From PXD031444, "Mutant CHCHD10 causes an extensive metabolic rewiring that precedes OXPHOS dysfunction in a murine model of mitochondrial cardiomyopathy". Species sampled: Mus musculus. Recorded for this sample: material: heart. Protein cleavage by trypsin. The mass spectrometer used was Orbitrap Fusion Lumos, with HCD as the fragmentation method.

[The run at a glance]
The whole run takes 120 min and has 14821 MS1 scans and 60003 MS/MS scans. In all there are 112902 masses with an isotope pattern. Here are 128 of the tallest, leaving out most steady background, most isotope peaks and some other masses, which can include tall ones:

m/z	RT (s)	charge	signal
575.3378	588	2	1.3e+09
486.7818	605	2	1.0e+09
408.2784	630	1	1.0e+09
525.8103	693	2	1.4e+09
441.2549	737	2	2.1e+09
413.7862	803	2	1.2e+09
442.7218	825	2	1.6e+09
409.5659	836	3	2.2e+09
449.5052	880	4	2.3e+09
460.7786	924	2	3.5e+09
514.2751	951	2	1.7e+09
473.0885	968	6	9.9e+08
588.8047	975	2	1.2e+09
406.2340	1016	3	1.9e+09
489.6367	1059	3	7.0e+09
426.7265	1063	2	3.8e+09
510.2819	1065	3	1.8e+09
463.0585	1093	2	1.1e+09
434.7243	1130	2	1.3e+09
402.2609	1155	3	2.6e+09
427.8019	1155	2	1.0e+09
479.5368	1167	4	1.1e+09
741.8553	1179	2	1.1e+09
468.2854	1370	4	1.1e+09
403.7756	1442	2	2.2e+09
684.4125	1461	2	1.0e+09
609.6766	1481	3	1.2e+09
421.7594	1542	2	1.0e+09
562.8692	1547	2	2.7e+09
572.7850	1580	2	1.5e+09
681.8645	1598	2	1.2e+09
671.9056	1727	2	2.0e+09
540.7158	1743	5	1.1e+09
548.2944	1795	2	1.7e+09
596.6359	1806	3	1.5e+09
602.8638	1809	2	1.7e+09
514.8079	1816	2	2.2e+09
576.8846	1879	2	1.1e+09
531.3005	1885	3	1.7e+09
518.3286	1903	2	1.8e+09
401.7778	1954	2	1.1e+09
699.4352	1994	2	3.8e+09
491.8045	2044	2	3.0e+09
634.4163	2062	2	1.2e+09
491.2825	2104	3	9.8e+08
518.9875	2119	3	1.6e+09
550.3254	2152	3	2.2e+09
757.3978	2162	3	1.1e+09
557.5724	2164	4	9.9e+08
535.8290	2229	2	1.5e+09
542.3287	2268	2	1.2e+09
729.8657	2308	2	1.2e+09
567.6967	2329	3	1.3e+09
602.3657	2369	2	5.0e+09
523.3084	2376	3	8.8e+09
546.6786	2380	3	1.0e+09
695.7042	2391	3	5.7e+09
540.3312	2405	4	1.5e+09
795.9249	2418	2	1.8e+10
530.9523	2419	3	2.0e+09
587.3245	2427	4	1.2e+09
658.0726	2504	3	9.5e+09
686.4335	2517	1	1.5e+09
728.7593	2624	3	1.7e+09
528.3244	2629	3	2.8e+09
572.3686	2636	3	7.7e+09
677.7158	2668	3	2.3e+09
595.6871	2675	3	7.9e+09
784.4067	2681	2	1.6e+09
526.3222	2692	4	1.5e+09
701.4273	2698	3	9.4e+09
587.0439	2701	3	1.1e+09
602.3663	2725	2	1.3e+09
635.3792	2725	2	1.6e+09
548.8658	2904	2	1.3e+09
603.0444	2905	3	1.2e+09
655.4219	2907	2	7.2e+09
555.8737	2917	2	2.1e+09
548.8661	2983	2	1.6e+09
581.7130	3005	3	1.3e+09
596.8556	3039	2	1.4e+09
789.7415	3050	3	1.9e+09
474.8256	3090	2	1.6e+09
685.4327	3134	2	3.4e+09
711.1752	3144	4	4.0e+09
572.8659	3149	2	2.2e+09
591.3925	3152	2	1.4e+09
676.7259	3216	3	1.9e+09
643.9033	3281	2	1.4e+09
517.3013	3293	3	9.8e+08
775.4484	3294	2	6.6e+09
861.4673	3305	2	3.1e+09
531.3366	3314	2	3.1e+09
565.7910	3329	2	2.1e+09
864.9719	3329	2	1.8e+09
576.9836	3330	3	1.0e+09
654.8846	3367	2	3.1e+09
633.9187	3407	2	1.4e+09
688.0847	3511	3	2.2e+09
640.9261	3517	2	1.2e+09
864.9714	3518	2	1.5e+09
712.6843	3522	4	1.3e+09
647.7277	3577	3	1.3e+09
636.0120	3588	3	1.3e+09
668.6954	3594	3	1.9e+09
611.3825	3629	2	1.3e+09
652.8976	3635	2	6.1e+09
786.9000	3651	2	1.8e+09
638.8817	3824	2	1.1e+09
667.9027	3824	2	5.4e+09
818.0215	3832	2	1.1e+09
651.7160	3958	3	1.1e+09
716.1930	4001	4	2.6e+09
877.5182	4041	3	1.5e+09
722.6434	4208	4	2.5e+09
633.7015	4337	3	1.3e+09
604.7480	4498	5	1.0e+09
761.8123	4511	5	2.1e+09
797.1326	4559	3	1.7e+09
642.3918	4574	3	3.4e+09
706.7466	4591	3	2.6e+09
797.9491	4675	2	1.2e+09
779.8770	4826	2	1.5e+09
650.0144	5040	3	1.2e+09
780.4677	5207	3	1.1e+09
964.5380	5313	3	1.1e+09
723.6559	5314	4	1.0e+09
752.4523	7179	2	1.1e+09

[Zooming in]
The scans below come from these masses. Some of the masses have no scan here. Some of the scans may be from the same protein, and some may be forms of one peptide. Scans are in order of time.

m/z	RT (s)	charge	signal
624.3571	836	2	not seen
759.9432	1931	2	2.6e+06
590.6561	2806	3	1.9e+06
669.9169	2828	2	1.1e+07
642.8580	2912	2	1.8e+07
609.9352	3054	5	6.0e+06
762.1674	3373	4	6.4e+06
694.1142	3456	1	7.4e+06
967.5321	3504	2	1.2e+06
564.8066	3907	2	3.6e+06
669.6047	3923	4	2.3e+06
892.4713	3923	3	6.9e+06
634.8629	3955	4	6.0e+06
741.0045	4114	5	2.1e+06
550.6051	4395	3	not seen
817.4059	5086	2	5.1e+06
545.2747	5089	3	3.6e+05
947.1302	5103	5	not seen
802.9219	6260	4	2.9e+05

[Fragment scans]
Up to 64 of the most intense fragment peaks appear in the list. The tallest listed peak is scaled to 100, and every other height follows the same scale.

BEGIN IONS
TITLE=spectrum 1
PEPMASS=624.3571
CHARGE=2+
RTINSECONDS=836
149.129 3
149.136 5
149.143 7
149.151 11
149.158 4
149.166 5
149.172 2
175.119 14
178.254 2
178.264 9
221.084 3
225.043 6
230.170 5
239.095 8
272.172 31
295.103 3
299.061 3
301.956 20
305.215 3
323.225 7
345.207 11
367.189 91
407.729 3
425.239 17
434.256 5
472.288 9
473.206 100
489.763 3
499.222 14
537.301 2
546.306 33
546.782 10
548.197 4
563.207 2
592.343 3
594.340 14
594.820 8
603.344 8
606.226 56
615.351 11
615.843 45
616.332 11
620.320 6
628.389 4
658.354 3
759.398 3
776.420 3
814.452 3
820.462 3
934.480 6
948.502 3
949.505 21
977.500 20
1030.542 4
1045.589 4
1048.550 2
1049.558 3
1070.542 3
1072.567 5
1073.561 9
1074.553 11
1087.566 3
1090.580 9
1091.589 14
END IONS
Ion assignments: 175.119: y1+; 305.215: tag ion; 407.729: y7++; 434.256: b1+; 472.288: y4+; 537.301: b7++; 615.351: p-H2O++; 615.843: p-NH3++; 620.320: b3+; 628.389: y5+; 759.398: b4-NH3+; 776.420: b4+; 814.452: y7+
Match: [TMTpro]-EGERPSLR
Confidence in the match: 90%
Could also be: none found

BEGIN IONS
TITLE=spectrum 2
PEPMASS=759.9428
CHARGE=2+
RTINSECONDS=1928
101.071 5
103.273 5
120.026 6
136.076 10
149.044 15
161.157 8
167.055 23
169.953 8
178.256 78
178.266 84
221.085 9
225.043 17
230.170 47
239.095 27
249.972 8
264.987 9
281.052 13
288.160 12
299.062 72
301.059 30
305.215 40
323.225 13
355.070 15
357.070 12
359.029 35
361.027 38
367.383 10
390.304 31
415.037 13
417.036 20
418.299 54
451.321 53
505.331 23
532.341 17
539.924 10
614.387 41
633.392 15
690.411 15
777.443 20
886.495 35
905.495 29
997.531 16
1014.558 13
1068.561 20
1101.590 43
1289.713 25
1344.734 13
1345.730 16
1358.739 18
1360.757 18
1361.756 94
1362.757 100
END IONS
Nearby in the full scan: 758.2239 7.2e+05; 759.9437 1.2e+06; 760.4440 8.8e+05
Ion assignments: 101.071: immonium Q; 136.076: immonium Y; 305.215: tag ion; 390.304: a1+; 418.299: b1+; 451.321: y1+; 505.331: b2+; 614.387: y2+; 633.392: b3+; 690.411: b4+; 777.443: b5+; 886.495: y5+; 905.495: b6+; 997.531: y6-NH3+; 1014.558: y6+; 1068.561: b7+; 1101.590: y7+
Match: [TMTpro]-LSQGSQYK[TMTpro]
Confidence in the match: 99%
Could also be: none found

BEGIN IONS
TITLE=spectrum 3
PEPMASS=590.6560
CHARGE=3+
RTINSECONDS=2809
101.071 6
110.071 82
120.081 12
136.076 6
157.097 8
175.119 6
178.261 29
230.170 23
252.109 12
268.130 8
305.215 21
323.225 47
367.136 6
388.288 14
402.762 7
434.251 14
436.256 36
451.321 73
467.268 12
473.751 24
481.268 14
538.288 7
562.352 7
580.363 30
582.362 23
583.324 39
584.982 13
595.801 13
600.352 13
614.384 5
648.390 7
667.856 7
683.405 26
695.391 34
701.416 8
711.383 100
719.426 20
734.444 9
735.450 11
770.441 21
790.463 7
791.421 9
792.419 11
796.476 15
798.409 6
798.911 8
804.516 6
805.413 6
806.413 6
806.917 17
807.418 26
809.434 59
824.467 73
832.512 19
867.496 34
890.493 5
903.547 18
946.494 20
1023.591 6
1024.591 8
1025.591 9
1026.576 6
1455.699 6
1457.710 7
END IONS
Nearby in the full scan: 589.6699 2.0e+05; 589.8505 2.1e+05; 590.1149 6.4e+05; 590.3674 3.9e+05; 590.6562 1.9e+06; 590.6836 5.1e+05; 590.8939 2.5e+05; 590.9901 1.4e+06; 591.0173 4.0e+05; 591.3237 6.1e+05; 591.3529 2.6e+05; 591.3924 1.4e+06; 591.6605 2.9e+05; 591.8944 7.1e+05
Ion assignments: 101.071: immonium Q; 110.071: immonium H; 120.081: immonium F; 252.109: int HN; 305.215: tag ion; 367.136: int HND; 436.256: b1+; 451.321: y1+; 473.751: y5++; 481.268: b5++; 538.288: b6++; 562.352: y2-H2O+; 580.363: y2+; 583.324: b2+; 584.982: p-NH3+++; 595.801: b7++; 667.856: y8++; 695.391: y3+; 711.383: b3+; 791.421: y4-H2O+; 796.476: a4+; 809.434: y4+; 824.467: b4+; 946.494: y5+
Match: [TMTpro]-MFQLHNDEK[TMTpro]
Confidence in the match: 99%
Could also be: none found

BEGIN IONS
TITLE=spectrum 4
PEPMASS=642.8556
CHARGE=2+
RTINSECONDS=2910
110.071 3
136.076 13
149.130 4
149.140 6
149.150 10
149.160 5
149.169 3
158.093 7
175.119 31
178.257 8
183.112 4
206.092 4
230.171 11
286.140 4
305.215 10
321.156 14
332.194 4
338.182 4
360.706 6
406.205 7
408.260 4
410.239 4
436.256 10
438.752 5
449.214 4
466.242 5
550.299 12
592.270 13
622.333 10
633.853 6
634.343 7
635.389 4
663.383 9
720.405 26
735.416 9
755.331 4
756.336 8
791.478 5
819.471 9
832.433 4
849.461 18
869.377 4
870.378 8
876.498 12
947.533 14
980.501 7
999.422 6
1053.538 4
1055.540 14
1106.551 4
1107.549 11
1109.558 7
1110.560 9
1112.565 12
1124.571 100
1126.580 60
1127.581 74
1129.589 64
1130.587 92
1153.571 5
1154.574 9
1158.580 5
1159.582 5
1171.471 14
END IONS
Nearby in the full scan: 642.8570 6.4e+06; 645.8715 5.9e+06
Ion assignments: 136.076: immonium Y; 158.093: y1-NH3+; 175.119: y1+; 305.215: tag ion; 321.156: y2-NH3+; 338.182: y2+; 408.260: a1+; 436.256: b1+; 449.214: y4-NH3+; 466.242: y4+; 550.299: b2+; 622.333: y6+; 633.853: p-H2O++; 634.343: p-NH3++; 635.389: a3+; 663.383: b3+; 720.405: b4+; 735.416: y7+; 791.478: a5+; 819.471: b5+; 832.433: y8-NH3+; 849.461: y8+; 876.498: b6+; 947.533: b7+
Match: [TMTpro]-MNLGVGAYR
Confidence in the match: 99%
Could also be: none found

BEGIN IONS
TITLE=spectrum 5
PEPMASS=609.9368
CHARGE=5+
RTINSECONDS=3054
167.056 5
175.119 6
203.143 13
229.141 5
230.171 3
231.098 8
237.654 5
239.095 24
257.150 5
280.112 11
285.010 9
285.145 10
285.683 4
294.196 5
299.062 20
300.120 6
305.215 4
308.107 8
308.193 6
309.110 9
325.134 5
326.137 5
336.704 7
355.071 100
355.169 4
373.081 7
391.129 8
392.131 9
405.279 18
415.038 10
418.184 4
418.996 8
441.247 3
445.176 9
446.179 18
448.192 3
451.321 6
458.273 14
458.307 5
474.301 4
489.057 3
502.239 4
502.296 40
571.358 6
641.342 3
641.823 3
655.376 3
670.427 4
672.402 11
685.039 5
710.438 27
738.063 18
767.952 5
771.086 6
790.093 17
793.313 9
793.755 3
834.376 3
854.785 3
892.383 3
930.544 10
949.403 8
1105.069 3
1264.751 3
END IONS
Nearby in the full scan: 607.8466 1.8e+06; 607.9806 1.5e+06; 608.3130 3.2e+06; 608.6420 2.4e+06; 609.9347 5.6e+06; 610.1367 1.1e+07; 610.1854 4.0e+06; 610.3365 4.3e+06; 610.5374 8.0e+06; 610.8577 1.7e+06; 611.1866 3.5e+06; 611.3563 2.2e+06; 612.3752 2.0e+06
Ion assignments: 175.119: y1+; 305.215: tag ion; 441.247: y4-NH3+; 458.273: y4+; 502.296: b2-CH4SO+; 571.358: y5+; 670.427: y6+; 672.402: b4-CH4SO+; 710.438: y10++; 930.544: y8+
Match: [TMTpro]-M[Oxidation]NLGVGAYRDDNGK[TMTpro]PYVLPSVR
Confidence in the match: 90%
Could also be: none found

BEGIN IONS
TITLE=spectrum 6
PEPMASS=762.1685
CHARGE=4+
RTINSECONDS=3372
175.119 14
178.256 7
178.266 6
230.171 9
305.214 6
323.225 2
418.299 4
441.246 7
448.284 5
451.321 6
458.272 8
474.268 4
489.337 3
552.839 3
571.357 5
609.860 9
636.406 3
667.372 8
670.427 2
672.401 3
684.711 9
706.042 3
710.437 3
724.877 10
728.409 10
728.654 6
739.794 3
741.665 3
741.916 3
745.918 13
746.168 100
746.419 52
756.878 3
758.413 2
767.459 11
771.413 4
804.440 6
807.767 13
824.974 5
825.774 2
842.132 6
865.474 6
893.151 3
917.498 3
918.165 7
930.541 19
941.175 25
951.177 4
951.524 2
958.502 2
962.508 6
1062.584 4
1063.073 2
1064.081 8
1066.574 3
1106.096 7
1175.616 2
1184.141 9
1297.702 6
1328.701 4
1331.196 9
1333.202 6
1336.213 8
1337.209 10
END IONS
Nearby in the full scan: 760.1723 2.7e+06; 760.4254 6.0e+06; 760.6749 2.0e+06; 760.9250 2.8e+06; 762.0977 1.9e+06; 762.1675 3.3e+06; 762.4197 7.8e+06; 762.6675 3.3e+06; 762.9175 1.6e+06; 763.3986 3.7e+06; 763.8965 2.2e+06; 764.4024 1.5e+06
The same neutral mass as scan 5, in a different charge state, but 5 min later. Recurring here: that scan's y1+, y4+, y5+, y6+, y8+ and y10++.
Ion assignments: 175.119: y1+; 305.214: tag ion; 441.246: y4-NH3+; 458.272: y4+; 571.357: y5+; 670.427: y6+; 672.401: b4-CH4SO+; 706.042: b14+++; 710.437: y10++; 746.168: p-CH4SO++++; 746.419: p-CH4SO++++ 13C; 756.878: b11++; 767.459: y11++; 824.974: y12++; 825.774: b17+++; 865.474: y21+++; 930.541: y8+; 951.524: y14-H2O++; 1062.584: b8-CH4SO+; 1106.096: y17++; 1175.616: y19-NH3++; 1184.141: y19++; 1297.702: y21++
Match: [TMTpro]-M[Oxidation]NLGVGAYRDDNGK[TMTpro]PYVLPSVR
Confidence in the match: 99%
Could also be: none found

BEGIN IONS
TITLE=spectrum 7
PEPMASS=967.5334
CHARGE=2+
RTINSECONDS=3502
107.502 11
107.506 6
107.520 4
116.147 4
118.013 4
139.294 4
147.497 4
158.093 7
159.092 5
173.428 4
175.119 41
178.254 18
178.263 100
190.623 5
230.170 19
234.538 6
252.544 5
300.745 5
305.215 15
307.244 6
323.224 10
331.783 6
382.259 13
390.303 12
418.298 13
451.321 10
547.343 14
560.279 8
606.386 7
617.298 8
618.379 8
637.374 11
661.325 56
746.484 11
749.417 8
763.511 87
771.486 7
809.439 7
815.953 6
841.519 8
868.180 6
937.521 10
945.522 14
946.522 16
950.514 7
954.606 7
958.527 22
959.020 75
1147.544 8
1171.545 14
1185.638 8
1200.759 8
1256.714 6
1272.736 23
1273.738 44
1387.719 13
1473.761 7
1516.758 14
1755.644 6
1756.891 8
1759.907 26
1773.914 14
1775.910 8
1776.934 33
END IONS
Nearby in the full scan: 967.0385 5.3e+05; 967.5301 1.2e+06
Ion assignments: 158.093: y1-NH3+; 175.119: y1+; 305.215: tag ion; 390.303: a1+; 418.298: b1+; 547.343: b2+; 618.379: b3+; 746.484: y4-NH3+; 749.417: b4+; 763.511: y4+; 958.527: p-H2O++; 959.020: p-NH3++; 1171.545: b7+; 1185.638: y7+; 1387.719: y9+; 1516.758: y10+
Match: [TMTpro]-LEAMC[Carbamidomethyl]FDGVK[TMTpro]R
Confidence in the match: 99%
Could also be: none found

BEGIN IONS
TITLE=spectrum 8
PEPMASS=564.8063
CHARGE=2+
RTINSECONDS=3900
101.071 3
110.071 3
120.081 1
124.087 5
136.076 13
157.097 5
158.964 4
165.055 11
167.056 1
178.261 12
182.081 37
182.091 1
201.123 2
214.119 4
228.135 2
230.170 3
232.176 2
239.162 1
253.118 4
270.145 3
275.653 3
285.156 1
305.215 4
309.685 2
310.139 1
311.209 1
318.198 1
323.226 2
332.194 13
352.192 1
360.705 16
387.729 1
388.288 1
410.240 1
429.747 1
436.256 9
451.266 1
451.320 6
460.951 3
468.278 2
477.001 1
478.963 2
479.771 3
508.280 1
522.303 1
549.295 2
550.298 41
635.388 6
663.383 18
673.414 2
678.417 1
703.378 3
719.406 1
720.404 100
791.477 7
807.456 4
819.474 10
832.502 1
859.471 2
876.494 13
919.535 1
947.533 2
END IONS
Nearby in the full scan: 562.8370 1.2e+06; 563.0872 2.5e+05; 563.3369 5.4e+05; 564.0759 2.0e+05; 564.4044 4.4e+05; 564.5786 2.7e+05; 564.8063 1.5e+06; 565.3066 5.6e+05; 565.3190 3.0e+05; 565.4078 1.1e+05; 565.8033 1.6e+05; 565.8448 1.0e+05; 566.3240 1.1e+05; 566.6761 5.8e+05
Compared with scan 4, this peptide measures about 156.10 Da lighter. Recurring here: scan 4's b1+, b2+, b3+, b4+, b5+, b6+ and b7+. Shifted by that mass: scan 4's y2+ to 182.081 (y1+ here), y4+ to 310.139 (y3+ here).
Ion assignments: 136.076: immonium Y; 157.097: int GV; 182.081: y1+; 214.119: int GVG; 228.135: int NL; 253.118: y2+; 285.156: int NLG; 305.215: tag ion; 310.139: y3+; 436.256: b1+; 522.303: a2+; 550.298: b2+; 635.388: a3+; 663.383: b3+; 703.378: b4-NH3+; 720.404: b4+; 791.477: a5+; 819.474: b5+; 859.471: b6-NH3+; 876.494: b6+; 919.535: a7+; 947.533: b7+
Match: [TMTpro]-MNLGVGAY
Confidence in the match: 99%
Could also be: none found

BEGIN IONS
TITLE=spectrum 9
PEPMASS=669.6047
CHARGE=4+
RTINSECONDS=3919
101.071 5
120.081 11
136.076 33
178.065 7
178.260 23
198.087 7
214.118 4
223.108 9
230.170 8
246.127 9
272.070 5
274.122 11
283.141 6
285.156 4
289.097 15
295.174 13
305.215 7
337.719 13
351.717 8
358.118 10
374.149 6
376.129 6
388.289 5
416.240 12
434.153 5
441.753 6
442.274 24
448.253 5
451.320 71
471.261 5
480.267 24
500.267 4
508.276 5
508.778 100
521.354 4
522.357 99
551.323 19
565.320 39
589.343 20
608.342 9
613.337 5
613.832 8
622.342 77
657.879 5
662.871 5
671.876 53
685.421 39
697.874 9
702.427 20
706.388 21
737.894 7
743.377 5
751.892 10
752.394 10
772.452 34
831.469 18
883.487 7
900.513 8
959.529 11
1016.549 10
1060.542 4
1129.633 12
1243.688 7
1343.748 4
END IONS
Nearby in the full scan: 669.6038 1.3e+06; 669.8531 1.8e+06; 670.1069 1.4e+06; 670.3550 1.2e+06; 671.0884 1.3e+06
Ion assignments: 101.071: immonium Q; 120.081: immonium F; 136.076: immonium Y; 214.118: int NV; 246.127: int C[Carbamidomethyl]L-CO; 274.122: int C[Carbamidomethyl]L; 285.156: int GIN; 289.097: int C[Carbamidomethyl]Q; 295.174: b2++; 305.215: tag ion; 351.717: b3++; 358.118: int C[Carbamidomethyl]QS-H2O; 374.149: int NVC[Carbamidomethyl]; 376.129: int C[Carbamidomethyl]QS; 416.240: b4++; 434.153: int C[Carbamidomethyl]LC[Carbamidomethyl]; 441.753: y5-H2O++; 442.274: b1+; 451.320: y1+; 471.261: b5-H2O++; 480.267: b5++; 500.267: b6-NH3++; 508.778: b6++; 522.357: y2+; 565.320: b7++; 589.343: b2+; 613.337: b8-H2O++; 613.832: b8-NH3++; 622.342: b8++; 662.871: b9-H2O++; 671.876: b9++; 685.421: y3+; 702.427: b3+; 743.377: b10-NH3++; 751.892: b10++; 752.394: b10++ 13C; 772.452: y4+; 831.469: b4+; 883.487: y5-NH3+; 900.513: y5+; 959.529: b5+; 1016.549: b6+; 1060.542: y6+; 1129.633: b7+; 1243.688: b8+
Match: [TMTpro]-HFIEQGINVC[Carbamidomethyl]LC[Carbamidomethyl]QSYAK[TMTpro]
Confidence in the match: 99%
Could also be: none found

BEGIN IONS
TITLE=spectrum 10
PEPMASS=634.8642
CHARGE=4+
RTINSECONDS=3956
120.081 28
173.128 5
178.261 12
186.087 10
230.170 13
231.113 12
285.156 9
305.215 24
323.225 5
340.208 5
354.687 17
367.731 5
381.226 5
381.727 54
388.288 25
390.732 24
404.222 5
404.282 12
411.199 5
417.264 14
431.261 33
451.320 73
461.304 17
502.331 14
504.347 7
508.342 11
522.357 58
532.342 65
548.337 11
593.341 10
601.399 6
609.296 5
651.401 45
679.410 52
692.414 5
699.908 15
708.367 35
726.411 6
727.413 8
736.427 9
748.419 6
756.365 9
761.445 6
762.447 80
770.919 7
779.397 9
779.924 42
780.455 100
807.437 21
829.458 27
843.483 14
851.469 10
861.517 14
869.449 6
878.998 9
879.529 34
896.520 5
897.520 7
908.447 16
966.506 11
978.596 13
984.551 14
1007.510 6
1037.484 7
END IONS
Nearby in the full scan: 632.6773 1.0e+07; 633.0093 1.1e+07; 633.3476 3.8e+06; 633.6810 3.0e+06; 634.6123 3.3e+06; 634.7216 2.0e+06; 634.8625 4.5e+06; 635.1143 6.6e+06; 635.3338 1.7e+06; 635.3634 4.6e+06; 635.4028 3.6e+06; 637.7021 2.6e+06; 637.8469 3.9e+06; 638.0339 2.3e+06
Ion assignments: 120.081: immonium F; 305.215: tag ion; 404.282: b1+; 451.320: y1+; 461.304: b2+; 504.347: a3+; 522.357: y2+; 532.342: b3+; 548.337: int K[TMTpro]D; 593.341: int C[Carbamidomethyl]K[TMTpro]; 651.401: y3+; 679.410: b4+; 699.908: y7++; 708.367: int C[Carbamidomethyl]K[TMTpro]D; 748.419: int K[TMTpro]DAE; 762.447: b5-H2O+; 770.919: y8-H2O++; 779.924: y8++; 780.455: b5+; 807.437: int VC[Carbamidomethyl]K[TMTpro]D; 829.458: y9++; 843.483: b10++; 861.517: b6-H2O+; 878.998: b11++; 879.529: b6+; 966.506: y6+; 978.596: b7+
Match: [TMTpro]-VGAFTVVC[Carbamidomethyl]K[TMTpro]DAEEAK[TMTpro]
Confidence in the match: 99%
Could also be: none found

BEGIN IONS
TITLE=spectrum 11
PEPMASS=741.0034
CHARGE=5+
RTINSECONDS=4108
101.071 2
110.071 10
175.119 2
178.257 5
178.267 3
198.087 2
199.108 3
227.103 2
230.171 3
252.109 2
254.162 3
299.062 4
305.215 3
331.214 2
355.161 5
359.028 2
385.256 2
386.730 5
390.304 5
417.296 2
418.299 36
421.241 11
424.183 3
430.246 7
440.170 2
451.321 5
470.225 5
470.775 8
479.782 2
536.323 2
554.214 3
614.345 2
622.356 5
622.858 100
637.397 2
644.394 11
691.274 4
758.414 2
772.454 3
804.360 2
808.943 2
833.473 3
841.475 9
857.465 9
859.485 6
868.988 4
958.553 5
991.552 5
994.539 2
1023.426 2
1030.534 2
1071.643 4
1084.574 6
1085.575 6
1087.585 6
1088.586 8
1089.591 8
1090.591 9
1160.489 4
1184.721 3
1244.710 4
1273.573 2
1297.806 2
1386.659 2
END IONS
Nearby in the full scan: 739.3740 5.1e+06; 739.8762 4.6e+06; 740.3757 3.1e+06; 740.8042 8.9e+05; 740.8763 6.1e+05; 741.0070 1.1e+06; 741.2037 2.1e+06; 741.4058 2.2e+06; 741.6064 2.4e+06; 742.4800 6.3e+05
Ion assignments: 101.071: immonium Q; 110.071: immonium H; 199.108: int PT; 227.103: int PE; 252.109: int HN; 254.162: int PR; 305.215: tag ion; 355.161: int PEQ; 390.304: a1+; 418.299: b1+; 440.170: int HAC[Carbamidomethyl]A; 451.321: y1+; 470.225: int PTGVD; 614.345: y7-NH3++; 622.858: y7++; 637.397: y2+; 644.394: b3+; 758.414: y10++; 772.454: b4+; 808.943: y11++; 833.473: b12++; 841.475: b5-H2O+; 857.465: y12++; 859.485: b5+; 868.988: b13++; 958.553: b6+; 991.552: y5+; 994.539: b15++; 1071.643: b7+; 1184.721: b8+; 1244.710: y7+; 1297.806: b9+
Match: [TMTpro]-IPEQSVLLLHAC[Carbamidomethyl]AHNPTGVDPRPEQWK[TMTpro]
Confidence in the match: 99%
Could also be: none found

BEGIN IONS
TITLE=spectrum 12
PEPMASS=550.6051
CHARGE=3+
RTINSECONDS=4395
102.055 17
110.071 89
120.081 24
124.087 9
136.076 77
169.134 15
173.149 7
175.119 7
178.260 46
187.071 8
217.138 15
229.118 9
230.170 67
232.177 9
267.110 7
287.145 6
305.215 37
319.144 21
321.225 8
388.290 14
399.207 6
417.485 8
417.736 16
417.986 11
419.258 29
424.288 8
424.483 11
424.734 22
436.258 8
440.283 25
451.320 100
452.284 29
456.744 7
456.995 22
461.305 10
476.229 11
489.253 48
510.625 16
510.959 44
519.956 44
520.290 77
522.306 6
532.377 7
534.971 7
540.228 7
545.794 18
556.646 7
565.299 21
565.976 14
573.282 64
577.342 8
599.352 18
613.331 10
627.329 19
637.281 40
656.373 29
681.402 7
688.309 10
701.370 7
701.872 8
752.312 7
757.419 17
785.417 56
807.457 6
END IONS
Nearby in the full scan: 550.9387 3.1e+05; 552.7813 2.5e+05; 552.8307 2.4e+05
Ion assignments: 102.055: immonium E; 120.081: immonium F; 175.119: y1+; 287.145: y5-CH4SO++; 305.215: tag ion; 319.144: y5++; 424.288: a1+; 452.284: b1+; 476.229: y4-CH4SO+; 540.228: y4+; 573.282: y5-CH4SO+; 599.352: b2+; 637.281: y5+; 656.373: b3+; 688.309: y6-CH4SO+; 752.312: y6+; 757.419: a4+; 785.417: b4+
Match: [TMTpro]-FFGEIDPSMM[Oxidation]R
Confidence in the match: 60%
Could also be: [TMTpro]-FFGEIDPSM[Oxidation]MR 40%
Localization is not certain.

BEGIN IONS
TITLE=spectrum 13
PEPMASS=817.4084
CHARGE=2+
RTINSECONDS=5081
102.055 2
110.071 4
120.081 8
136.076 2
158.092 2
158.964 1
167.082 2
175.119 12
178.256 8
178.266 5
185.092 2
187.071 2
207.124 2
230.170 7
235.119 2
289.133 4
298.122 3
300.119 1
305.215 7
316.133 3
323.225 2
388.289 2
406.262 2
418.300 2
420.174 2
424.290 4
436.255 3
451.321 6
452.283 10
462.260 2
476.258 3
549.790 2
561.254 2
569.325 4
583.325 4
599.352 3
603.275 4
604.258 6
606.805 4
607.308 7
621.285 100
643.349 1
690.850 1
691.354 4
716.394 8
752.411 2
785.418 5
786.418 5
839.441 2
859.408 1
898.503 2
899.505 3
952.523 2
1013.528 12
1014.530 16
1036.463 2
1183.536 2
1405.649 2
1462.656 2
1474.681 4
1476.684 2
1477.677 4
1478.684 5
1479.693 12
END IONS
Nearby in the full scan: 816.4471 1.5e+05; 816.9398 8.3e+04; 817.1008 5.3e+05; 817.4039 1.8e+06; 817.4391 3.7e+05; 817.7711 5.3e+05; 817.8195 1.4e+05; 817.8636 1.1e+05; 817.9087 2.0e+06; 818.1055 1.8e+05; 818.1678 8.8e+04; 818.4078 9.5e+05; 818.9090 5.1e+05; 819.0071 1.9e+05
Ion assignments: 102.055: immonium E; 120.081: immonium F; 158.092: y1-NH3+; 167.082: int PS-H2O; 175.119: y1+; 185.092: int PS; 187.071: int GE; 289.133: y2-NH3+; 298.122: int PSM-H2O; 300.119: int DPS; 305.215: tag ion; 316.133: int PSM; 420.174: y3-NH3+; 424.290: a1+; 452.283: b1+; 599.352: b2+; 603.275: y5-H2O+; 604.258: y5-NH3+; 621.285: y5+; 785.418: b4+; 786.418: b4+ 13C; 898.503: b5+; 1013.528: b6+
Match: [TMTpro]-FFGEIDPSMMR
Confidence in the match: 99%
Could also be: none found

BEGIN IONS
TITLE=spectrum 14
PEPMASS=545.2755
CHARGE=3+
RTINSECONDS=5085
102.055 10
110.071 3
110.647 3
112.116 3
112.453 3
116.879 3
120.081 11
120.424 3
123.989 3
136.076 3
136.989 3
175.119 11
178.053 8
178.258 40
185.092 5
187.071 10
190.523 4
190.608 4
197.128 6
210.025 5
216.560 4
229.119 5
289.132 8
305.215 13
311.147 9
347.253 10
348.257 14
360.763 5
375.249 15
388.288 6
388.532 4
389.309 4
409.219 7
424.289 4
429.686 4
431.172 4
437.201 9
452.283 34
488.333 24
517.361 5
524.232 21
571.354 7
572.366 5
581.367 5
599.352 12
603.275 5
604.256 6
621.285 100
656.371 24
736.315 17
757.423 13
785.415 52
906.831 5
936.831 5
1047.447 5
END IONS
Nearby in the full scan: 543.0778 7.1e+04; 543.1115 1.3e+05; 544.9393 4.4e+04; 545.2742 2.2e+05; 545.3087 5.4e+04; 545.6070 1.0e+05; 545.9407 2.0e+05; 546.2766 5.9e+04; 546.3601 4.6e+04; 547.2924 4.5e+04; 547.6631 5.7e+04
Same neutral mass as scan 13, in a different charge state and at about the same time. Recurring here: scan 13's b1+, b2+, b4+, y1+ and y5+.
Ion assignments: 102.055: immonium E; 120.081: immonium F; 175.119: y1+; 185.092: int PS; 187.071: int GE; 229.119: int ID; 289.132: y2-NH3+; 305.215: tag ion; 311.147: y5++; 424.289: a1+; 437.201: y3+; 452.283: b1+; 524.232: y4+; 571.354: a2+; 599.352: b2+; 603.275: y5-H2O+; 604.256: y5-NH3+; 621.285: y5+; 656.371: b3+; 736.315: y6+; 757.423: a4+; 785.415: b4+
Match: [TMTpro]-FFGEIDPSMMR
Confidence in the match: 99%
Could also be: none found

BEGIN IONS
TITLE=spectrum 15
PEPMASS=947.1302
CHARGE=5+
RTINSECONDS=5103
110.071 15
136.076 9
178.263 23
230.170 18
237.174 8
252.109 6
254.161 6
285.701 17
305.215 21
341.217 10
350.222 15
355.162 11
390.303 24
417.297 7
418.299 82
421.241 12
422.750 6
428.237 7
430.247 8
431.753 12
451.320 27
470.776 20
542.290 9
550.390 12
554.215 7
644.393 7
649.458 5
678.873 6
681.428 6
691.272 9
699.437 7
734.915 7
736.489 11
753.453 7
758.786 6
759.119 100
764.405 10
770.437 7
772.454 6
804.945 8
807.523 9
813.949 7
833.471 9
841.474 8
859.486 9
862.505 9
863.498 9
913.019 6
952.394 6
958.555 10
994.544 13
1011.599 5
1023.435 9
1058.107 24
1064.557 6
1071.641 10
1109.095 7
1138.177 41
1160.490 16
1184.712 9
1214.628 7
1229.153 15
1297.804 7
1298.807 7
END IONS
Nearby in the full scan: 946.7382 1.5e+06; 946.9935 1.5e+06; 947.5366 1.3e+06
Against scan 11, this peptide measures about 1030.63 Da heavier. The peaks in common include that scan's b4+, b5+, b6+, b7+, b9+, b12++, b15++ and y1+. Shifted by that mass, divided by the ion's charge: that scan's y7++ to 1138.177 (y14++ here).
Ion assignments: 110.071: immonium H; 252.109: int HN; 254.161: int PR; 305.215: tag ion; 355.162: int PEQ; 390.303: a1+; 418.299: b1+; 451.320: y1+; 550.390: y2+; 644.393: b3+; 649.458: y3+; 736.489: y4+; 753.453: b11++; 759.119: y14+++; 772.454: b4+; 807.523: y5+; 833.471: b12++; 841.474: b5-H2O+; 859.486: b5+; 958.555: b6+; 994.544: b15++; 1011.599: y12++; 1071.641: b7+; 1138.177: y14++; 1229.153: b20++; 1297.804: b9+; 1298.807: b9+ 13C
Match: [TMTpro]-IPEQSVLLLHAC[Carbamidomethyl]AHNPTGVDPRPEQWK[TMTpro]EIASVVK[TMTpro]
Confidence in the match: 99%
Could also be: none found

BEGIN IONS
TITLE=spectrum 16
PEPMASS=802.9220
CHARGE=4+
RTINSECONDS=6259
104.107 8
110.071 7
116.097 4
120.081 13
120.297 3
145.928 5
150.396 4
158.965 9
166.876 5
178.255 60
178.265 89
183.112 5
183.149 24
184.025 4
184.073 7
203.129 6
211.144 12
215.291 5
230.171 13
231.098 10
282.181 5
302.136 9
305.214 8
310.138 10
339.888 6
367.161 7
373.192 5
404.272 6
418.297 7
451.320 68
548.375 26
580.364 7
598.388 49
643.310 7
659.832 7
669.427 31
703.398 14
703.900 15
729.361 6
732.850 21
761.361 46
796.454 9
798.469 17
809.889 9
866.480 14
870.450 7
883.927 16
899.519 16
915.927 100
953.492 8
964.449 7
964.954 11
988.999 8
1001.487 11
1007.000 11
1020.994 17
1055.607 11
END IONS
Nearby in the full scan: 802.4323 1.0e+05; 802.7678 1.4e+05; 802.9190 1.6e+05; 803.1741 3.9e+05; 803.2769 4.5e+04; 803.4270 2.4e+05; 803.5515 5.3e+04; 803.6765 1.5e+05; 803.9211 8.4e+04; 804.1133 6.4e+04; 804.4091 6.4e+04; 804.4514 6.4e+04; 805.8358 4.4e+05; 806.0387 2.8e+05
Ion assignments: 110.071: immonium H; 120.081: immonium F; 183.149: int PI-CO; 211.144: int PI; 231.098: int TE; 302.136: int TEA; 305.214: tag ion; 310.138: int PPD; 367.161: int GPPD; 451.320: y1+; 598.388: y2+; 669.427: y3+; 732.850: b9++; 761.361: b10++; 798.469: y4+; 809.889: b11++; 899.519: y5+; 915.927: b13++; 964.449: b14++; 964.954: b14++ 13C; 1020.994: b15++; 1055.607: y7+
Match: [TMTpro]-SSWWTHVEM[Oxidation]GPPDPILGVTEAFK[TMTpro]
Confidence in the match: 50%
Could also be: [TMTpro]-SSW[Oxidation]WTHVEMGPPDPILGVTEAFK[TMTpro] 20%; [TMTpro]-SSWW[Oxidation]THVEMGPPDPILGVTEAFK[TMTpro] 20%; [TMTpro]-SSWWTH[Oxidation]VEMGPPDPILGVTEAFK[TMTpro] 10%
Localization is not certain.

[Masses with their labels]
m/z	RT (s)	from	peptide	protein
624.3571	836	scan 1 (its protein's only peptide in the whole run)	[TMTpro]-EGERPSLR	Eif3m (rests on one peptide)
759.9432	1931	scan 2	[TMTpro]-LSQGSQYK[TMTpro]	Acot9 (or a close relative)
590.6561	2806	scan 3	[TMTpro]-MFQLHNDEK[TMTpro]	Acot9
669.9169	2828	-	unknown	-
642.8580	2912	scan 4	[TMTpro]-MNLGVGAYR	Got2
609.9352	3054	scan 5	[TMTpro]-M[Oxidation]NLGVGAYRDDNGK[TMTpro]PYVLPSVR	Got2
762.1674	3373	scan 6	[TMTpro]-M[Oxidation]NLGVGAYRDDNGK[TMTpro]PYVLPSVR	Got2
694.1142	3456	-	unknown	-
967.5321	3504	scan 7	[TMTpro]-LEAMC[Carbamidomethyl]FDGVK[TMTpro]R	Eif1ax
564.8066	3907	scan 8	[TMTpro]-MNLGVGAY	Got2
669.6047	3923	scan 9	[TMTpro]-HFIEQGINVC[Carbamidomethyl]LC[Carbamidomethyl]QSYAK[TMTpro]	Got2
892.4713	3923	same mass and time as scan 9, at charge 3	[TMTpro]-HFIEQGINVC[Carbamidomethyl]LC[Carbamidomethyl]QSYAK[TMTpro]	Got2
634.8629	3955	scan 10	[TMTpro]-VGAFTVVC[Carbamidomethyl]K[TMTpro]DAEEAK[TMTpro]	Got2
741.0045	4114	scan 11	[TMTpro]-IPEQSVLLLHAC[Carbamidomethyl]AHNPTGVDPRPEQWK[TMTpro]	Got2
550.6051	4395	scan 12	[TMTpro]-FFGEIDPSMM[Oxidation]R (site uncertain)	Cacna2d1
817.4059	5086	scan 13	[TMTpro]-FFGEIDPSMMR	Cacna2d1
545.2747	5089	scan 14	[TMTpro]-FFGEIDPSMMR	Cacna2d1
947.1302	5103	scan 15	[TMTpro]-IPEQSVLLLHAC[Carbamidomethyl]AHNPTGVDPRPEQWK[TMTpro]EIASVVK[TMTpro]	Got2
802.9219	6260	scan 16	[TMTpro]-SSWWTHVEM[Oxidation]GPPDPILGVTEAFK[TMTpro] (site uncertain)	Got2

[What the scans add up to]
- Scans 2 and 3: 2 peptides of Acyl-coenzyme A thioesterase 9, mitochondrial (Acot9, Q9R0X4). These scans cover residues 22-29 and 184-192 of its 439 residues. 1 of the peptides could also come from a close relative.
- Scans 4, 5, 6, 8, 9, 10, 11, 15 and 16: 8 peptides of Aspartate aminotransferase, mitochondrial (Got2, P05202). These scans cover residues 30-52, 60-81, 201-234, 263-279 and 288-302 of its 430 residues.